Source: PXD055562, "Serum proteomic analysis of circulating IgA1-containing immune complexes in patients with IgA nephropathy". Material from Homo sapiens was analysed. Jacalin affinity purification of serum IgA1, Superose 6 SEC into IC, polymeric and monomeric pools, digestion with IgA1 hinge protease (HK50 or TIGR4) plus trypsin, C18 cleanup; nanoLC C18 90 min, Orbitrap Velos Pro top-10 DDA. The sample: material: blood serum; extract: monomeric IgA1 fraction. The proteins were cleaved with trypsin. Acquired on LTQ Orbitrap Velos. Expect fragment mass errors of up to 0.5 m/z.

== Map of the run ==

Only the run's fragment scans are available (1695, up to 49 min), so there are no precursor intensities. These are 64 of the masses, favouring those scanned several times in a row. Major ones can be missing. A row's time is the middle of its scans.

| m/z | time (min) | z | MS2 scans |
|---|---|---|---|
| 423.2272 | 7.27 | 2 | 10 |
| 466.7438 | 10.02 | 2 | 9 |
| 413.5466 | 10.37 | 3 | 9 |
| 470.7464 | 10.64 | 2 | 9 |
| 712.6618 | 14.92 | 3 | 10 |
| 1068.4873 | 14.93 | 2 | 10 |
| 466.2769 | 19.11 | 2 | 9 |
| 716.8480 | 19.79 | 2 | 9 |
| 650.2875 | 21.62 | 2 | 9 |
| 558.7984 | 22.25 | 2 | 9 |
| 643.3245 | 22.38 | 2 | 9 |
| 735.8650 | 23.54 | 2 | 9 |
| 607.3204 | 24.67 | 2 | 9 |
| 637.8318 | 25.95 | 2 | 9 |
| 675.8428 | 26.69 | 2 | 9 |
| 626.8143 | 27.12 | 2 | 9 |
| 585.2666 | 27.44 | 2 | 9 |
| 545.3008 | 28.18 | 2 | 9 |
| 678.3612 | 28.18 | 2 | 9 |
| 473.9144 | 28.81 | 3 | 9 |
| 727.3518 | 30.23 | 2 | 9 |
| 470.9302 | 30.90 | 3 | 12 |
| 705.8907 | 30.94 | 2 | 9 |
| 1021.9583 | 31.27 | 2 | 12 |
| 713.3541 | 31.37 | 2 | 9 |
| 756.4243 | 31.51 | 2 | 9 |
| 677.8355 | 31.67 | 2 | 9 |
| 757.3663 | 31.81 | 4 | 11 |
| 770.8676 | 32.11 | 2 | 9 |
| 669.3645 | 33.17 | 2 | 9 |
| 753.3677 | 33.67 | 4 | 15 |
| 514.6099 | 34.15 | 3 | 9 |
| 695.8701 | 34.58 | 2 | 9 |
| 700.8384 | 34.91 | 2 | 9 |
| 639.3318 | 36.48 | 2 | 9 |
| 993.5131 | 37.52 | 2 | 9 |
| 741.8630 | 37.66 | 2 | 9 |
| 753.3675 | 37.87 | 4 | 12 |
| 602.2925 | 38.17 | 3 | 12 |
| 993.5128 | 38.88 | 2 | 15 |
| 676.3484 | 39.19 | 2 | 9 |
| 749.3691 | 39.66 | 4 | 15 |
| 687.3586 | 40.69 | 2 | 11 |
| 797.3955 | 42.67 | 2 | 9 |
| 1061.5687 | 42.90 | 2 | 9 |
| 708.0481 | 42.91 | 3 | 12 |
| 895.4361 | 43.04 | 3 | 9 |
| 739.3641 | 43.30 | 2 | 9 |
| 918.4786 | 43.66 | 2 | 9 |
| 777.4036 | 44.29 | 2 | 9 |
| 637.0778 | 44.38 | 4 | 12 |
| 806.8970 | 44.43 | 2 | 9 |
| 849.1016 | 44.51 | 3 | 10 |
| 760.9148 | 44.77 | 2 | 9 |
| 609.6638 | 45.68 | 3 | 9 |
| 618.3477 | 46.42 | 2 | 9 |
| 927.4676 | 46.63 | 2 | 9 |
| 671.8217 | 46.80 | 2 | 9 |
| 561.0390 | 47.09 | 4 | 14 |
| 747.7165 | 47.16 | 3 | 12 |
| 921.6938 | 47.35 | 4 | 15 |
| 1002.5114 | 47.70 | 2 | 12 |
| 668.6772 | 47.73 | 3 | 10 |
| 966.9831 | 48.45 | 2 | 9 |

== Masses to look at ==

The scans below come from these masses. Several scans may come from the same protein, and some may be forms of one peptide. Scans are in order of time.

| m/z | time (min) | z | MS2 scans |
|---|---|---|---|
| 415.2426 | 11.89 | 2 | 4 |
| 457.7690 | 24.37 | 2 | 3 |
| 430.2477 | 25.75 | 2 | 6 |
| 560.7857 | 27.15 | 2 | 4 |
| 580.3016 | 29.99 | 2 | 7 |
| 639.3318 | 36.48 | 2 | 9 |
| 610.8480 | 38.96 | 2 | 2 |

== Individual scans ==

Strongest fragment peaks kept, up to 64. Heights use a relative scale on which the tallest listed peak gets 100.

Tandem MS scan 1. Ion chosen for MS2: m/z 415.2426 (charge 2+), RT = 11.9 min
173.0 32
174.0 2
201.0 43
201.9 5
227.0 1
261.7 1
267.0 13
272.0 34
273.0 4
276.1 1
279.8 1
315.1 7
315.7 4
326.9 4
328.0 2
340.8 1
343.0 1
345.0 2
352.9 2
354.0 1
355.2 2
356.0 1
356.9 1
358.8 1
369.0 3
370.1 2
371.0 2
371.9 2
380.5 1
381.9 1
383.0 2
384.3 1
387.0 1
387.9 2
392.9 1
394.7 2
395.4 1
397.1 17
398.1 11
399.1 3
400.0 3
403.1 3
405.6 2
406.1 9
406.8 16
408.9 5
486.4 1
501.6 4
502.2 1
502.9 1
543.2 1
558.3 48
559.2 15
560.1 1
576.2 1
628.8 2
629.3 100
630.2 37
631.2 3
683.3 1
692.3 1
Plausible peptides:
#1 SLAPTAAAK (prob. 60%)
What each peak is: 558.3 -> y6; 629.3 -> y7; 315.1 -> y7(2+); 201.0 -> b2; 272.0 -> b3; 369.0 -> b4; 173.0 -> a2; 406.1 -> p-H2O(2+); 559.2 -> y6 iso1; 630.2 -> y7 iso1

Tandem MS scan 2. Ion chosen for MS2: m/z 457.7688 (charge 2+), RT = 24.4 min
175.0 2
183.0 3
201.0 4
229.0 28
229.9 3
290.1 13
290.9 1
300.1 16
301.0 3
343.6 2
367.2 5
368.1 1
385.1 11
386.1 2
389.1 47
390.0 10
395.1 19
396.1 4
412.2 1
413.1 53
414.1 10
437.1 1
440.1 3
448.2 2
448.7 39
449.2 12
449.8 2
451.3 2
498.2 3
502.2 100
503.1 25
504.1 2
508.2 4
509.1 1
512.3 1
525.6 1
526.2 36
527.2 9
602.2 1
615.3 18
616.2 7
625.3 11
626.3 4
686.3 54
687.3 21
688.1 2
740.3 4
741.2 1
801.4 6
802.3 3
Plausible peptides:
#1 LGQLNIGIS (prob. 75%)
#2 PSDLILTR (prob. 5%)
The evidence is split between these peptides.
What each peak is (best match): 389.1 -> y4; 503.1 -> y5; 801.4 -> y8; 526.2 -> b5; 201.0 -> y2-H2O; 395.1 -> b4-NH3; 508.2 -> b5-H2O; 498.2 -> a5; 448.7 -> p-H2O(2+); 390.0 -> y4 iso1; 396.1 -> b4-NH3 iso1; 504.1 -> y5 iso1; 527.2 -> b5 iso1; 802.3 -> y8 iso1

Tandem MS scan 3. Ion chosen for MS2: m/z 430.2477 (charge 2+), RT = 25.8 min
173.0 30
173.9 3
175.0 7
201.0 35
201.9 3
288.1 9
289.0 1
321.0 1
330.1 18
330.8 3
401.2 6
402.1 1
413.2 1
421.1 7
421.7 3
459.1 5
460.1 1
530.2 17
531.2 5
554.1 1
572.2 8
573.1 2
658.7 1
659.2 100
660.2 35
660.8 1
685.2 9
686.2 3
Plausible peptides:
#1 LSKELQAA (prob. 90%)
What each peak is: 659.2 -> y6; 330.1 -> y6(2+); 201.0 -> b2; 173.0 -> a2; 421.1 -> p-H2O(2+); 660.2 -> y6 iso1

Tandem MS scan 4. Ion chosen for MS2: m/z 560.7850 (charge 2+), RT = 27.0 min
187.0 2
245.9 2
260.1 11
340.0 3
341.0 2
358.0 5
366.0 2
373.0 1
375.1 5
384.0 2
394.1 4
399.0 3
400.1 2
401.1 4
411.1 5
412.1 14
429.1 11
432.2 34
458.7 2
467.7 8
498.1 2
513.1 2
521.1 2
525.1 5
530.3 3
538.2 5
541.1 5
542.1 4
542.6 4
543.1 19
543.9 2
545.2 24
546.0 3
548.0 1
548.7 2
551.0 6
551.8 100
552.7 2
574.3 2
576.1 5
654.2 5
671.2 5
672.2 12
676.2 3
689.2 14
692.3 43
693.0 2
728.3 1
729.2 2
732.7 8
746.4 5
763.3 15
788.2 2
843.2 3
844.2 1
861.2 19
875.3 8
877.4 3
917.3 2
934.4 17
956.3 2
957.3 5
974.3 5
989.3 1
Plausible peptides:
#1 ADGNAFIGDIK (prob. 99%)
What each peak is: 260.1 -> y2; 375.1 -> y3; 432.2 -> y4; 545.2 -> y5; 692.3 -> y6; 763.3 -> y7; 877.4 -> y8; 934.4 -> y9; 467.7 -> y9(2+); 187.0 -> b2; 358.0 -> b4; 429.1 -> b5; 576.1 -> b6; 689.2 -> b7; 861.2 -> b9; 974.3 -> b10; 917.3 -> y9-NH3; 340.0 -> b4-H2O; 411.1 -> b5-H2O; 412.1 -> b5-NH3; 671.2 -> b7-H2O; 672.2 -> b7-NH3; 843.2 -> b9-H2O; 956.3 -> b10-H2O; 957.3 -> b10-NH3; 401.1 -> a5; 551.8 -> p-H2O(2+); 546.0 -> y5 iso1

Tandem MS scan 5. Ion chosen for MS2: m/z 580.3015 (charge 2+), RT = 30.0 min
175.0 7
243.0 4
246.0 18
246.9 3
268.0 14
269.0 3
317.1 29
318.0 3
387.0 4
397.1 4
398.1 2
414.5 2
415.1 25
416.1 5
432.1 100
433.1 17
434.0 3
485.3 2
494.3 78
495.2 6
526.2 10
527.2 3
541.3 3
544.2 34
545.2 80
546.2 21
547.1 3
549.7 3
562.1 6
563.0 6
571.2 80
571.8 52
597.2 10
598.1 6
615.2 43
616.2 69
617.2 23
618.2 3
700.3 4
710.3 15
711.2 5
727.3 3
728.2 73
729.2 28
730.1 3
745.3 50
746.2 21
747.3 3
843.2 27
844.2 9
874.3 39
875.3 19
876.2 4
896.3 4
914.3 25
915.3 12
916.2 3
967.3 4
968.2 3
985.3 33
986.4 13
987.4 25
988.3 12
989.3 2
Plausible peptides:
#1 QDTKAADIAAR (prob. 40%)
#2 QDTKAAIDAAR (prob. 15%)
#3 ERM(+15.99)EGRPLR (prob. 10%)
What each peak is (best match): 175.0 -> y1; 246.0 -> y2; 317.1 -> y3; 545.2 -> y5; 616.2 -> y6; 544.2 -> b5; 615.2 -> b6; 843.2 -> b8; 914.3 -> b9; 985.3 -> b10; 526.2 -> b5-H2O; 597.2 -> b6-H2O; 896.3 -> b9-H2O; 967.3 -> b10-H2O; 571.2 -> p-H2O(2+); 546.2 -> y5 iso1; 617.2 -> y6 iso1; 844.2 -> b8 iso1; 915.3 -> b9 iso1; 968.2 -> b10-H2O iso1; 986.4 -> b10 iso1

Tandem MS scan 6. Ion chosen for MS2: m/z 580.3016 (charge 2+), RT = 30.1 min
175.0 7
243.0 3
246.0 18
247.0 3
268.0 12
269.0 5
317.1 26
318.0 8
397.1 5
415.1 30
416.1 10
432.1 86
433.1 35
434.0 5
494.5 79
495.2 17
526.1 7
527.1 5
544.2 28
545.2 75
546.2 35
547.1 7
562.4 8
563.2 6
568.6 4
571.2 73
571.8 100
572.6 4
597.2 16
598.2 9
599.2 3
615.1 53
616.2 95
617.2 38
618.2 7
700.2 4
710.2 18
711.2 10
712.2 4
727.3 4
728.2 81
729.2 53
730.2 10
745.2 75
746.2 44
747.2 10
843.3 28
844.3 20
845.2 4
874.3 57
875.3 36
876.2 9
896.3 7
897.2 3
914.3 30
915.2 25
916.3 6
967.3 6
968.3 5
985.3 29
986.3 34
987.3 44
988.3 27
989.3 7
Plausible peptides:
#1 QDTKAADIAAR (prob. 85%)
What each peak is: 175.0 -> y1; 246.0 -> y2; 317.1 -> y3; 545.2 -> y5; 616.2 -> y6; 544.2 -> b5; 615.1 -> b6; 843.3 -> b8; 914.3 -> b9; 985.3 -> b10; 526.1 -> b5-H2O; 597.2 -> b6-H2O; 896.3 -> b9-H2O; 967.3 -> b10-H2O; 571.2 -> p-H2O(2+); 546.2 -> y5 iso1; 617.2 -> y6 iso1

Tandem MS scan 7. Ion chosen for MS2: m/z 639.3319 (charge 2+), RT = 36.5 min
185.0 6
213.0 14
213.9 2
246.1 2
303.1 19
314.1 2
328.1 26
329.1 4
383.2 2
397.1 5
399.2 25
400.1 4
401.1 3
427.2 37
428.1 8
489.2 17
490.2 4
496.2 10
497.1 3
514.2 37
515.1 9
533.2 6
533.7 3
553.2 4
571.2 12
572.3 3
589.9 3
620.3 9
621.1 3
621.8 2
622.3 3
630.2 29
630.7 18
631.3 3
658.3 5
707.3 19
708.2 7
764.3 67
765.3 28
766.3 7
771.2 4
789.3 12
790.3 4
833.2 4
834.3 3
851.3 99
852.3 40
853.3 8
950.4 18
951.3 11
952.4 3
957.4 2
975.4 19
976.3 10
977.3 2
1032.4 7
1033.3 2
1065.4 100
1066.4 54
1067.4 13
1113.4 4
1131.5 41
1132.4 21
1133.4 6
Plausible peptides:
#1 VIDVSGSMWGVK (prob. 99%)
What each peak is: 246.1 -> y2; 303.1 -> y3; 489.2 -> y4; 620.3 -> y5; 707.3 -> y6; 764.3 -> y7; 851.3 -> y8; 950.4 -> y9; 1065.4 -> y10; 533.2 -> y10(2+); 589.9 -> y11(2+); 213.0 -> b2; 328.1 -> b3; 427.2 -> b4; 514.2 -> b5; 571.2 -> b6; 658.3 -> b7; 789.3 -> b8; 975.4 -> b9; 1032.4 -> b10; 1131.5 -> b11; 833.2 -> y8-H2O; 496.2 -> b5-H2O; 553.2 -> b6-H2O; 771.2 -> b8-H2O; 957.4 -> b9-H2O; 1113.4 -> b11-H2O; 185.0 -> a2; 399.2 -> a4; 630.2 -> p-H2O(2+); 428.1 -> b4 iso1; 490.2 -> y4 iso1; 497.1 -> b5-H2O iso1; 515.1 -> b5 iso1; 572.3 -> b6 iso1; 621.1 -> y5 iso1; 708.2 -> y6 iso1; 765.3 -> y7 iso1; 790.3 -> b8 iso1; 852.3 -> y8 iso1; 951.3 -> y9 iso1; 976.3 -> b9 iso1; 1033.3 -> b10 iso1; 1066.4 -> y10 iso1; 1132.4 -> b11 iso1

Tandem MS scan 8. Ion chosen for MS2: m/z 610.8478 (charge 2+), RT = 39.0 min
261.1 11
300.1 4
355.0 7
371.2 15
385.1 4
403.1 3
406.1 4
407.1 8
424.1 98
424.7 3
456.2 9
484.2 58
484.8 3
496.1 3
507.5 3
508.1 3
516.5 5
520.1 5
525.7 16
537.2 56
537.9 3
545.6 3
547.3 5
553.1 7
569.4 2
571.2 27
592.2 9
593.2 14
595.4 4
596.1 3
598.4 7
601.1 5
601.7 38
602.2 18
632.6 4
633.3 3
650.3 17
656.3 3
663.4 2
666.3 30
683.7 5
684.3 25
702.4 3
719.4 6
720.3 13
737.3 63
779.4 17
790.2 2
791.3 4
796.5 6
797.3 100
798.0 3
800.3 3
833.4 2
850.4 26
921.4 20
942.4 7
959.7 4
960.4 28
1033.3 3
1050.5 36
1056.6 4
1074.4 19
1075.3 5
Plausible peptides:
#1 AVEALSLIYNK (prob. 99%)
What each peak is: 261.1 -> y2; 424.1 -> y3; 537.2 -> y4; 650.3 -> y5; 737.3 -> y6; 850.4 -> y7; 921.4 -> y8; 1050.5 -> y9; 525.7 -> y9(2+); 300.1 -> b3; 371.2 -> b4; 484.2 -> b5; 571.2 -> b6; 684.3 -> b7; 797.3 -> b8; 960.4 -> b9; 1074.4 -> b10; 406.1 -> y3-H2O; 407.1 -> y3-NH3; 520.1 -> y4-NH3; 633.3 -> y5-NH3; 719.4 -> y6-H2O; 720.3 -> y6-NH3; 833.4 -> y7-NH3; 553.1 -> b6-H2O; 666.3 -> b7-H2O; 779.4 -> b8-H2O; 942.4 -> b9-H2O; 1056.6 -> b10-H2O; 456.2 -> a5; 656.3 -> a7; 601.7 -> p-H2O(2+); 1075.3 -> b10 iso1

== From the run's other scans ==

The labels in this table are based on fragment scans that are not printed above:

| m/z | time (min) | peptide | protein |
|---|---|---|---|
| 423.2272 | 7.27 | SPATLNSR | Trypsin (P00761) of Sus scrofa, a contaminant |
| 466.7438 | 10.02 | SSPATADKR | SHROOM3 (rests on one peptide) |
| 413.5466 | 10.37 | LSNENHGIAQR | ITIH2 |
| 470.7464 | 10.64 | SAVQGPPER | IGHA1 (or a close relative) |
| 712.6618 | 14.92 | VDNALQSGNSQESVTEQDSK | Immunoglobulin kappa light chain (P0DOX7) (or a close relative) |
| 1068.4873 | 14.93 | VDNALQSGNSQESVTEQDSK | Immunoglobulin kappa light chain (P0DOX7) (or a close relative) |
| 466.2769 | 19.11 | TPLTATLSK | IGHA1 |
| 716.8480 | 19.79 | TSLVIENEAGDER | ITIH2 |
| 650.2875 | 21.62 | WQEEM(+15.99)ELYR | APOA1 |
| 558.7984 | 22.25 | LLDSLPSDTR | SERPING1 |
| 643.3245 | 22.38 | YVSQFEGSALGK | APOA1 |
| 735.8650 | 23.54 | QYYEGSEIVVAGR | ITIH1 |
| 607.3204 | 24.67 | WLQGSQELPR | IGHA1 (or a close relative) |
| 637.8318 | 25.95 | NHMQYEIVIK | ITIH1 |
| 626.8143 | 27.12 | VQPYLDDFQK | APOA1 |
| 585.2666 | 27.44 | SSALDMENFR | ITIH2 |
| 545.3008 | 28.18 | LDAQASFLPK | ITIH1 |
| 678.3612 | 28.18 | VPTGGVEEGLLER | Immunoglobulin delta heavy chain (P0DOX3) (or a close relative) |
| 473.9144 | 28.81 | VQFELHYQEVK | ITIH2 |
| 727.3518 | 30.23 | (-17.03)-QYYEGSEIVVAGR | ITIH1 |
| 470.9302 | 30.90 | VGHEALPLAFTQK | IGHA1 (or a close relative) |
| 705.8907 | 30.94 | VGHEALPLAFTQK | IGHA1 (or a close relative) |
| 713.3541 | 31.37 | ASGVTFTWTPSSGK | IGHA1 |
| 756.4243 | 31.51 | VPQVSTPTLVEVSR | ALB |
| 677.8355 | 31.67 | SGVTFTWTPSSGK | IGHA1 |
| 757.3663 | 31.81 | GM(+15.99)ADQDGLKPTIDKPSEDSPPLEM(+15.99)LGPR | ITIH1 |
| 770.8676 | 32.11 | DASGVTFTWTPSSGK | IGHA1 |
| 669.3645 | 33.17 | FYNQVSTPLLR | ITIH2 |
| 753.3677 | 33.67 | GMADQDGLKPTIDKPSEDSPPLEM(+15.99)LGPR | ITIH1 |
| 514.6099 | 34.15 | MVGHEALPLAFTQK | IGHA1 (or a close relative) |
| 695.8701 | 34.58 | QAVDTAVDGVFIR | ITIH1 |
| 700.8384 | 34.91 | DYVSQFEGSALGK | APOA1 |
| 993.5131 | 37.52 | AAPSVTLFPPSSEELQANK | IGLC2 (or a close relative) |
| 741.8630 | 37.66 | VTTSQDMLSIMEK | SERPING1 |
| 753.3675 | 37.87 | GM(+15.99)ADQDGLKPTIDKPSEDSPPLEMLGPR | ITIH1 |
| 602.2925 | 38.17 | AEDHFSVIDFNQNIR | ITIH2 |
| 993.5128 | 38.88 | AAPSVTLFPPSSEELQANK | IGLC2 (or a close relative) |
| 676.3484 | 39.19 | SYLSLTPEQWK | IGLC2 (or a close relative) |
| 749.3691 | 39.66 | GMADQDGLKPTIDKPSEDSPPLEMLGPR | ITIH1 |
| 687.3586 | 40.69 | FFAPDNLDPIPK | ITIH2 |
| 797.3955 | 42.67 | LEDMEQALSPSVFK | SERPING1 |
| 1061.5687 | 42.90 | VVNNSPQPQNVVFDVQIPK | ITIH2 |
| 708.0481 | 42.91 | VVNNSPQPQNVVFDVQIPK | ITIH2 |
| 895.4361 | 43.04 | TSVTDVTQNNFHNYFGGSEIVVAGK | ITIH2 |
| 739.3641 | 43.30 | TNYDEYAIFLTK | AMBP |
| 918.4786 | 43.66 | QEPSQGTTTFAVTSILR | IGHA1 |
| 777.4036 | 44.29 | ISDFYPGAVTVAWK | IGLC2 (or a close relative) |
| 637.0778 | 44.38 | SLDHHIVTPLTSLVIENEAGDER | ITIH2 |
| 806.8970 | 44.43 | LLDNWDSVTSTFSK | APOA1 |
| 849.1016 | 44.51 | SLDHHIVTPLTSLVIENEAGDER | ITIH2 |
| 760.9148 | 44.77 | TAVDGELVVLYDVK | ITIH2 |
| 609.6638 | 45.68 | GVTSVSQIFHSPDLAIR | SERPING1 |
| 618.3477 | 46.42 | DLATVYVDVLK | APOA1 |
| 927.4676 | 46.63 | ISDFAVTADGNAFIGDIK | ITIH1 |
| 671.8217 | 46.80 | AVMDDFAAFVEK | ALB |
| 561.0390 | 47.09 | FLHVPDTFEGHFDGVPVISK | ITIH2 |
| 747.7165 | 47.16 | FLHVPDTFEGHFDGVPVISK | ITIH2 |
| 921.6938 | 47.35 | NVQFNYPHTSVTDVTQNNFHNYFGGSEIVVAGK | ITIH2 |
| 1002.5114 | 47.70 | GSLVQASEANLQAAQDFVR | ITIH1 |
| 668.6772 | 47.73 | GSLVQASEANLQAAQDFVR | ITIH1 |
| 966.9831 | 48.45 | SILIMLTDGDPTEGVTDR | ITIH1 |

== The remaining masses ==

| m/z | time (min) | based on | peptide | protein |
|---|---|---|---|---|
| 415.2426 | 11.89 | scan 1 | SLAPTAAAK (uncertain) | ITIH2, if the peptide is right |
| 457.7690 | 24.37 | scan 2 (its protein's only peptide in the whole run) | LGQLNIGIS (uncertain) | GK3, if the peptide is right (rests on one peptide) |
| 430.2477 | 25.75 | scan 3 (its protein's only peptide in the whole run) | LSKELQAA | APOE (rests on one peptide) |
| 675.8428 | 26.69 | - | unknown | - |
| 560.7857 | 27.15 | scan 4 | ADGNAFIGDIK | ITIH1 |
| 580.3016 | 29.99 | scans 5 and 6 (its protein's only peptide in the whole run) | QDTKAADIAAR | DTHD1 (rests on one peptide) |
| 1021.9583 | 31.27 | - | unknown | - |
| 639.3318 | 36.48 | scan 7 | VIDVSGSMWGVK | ITIH2 |
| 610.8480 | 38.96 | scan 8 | AVEALSLIYNK | malE |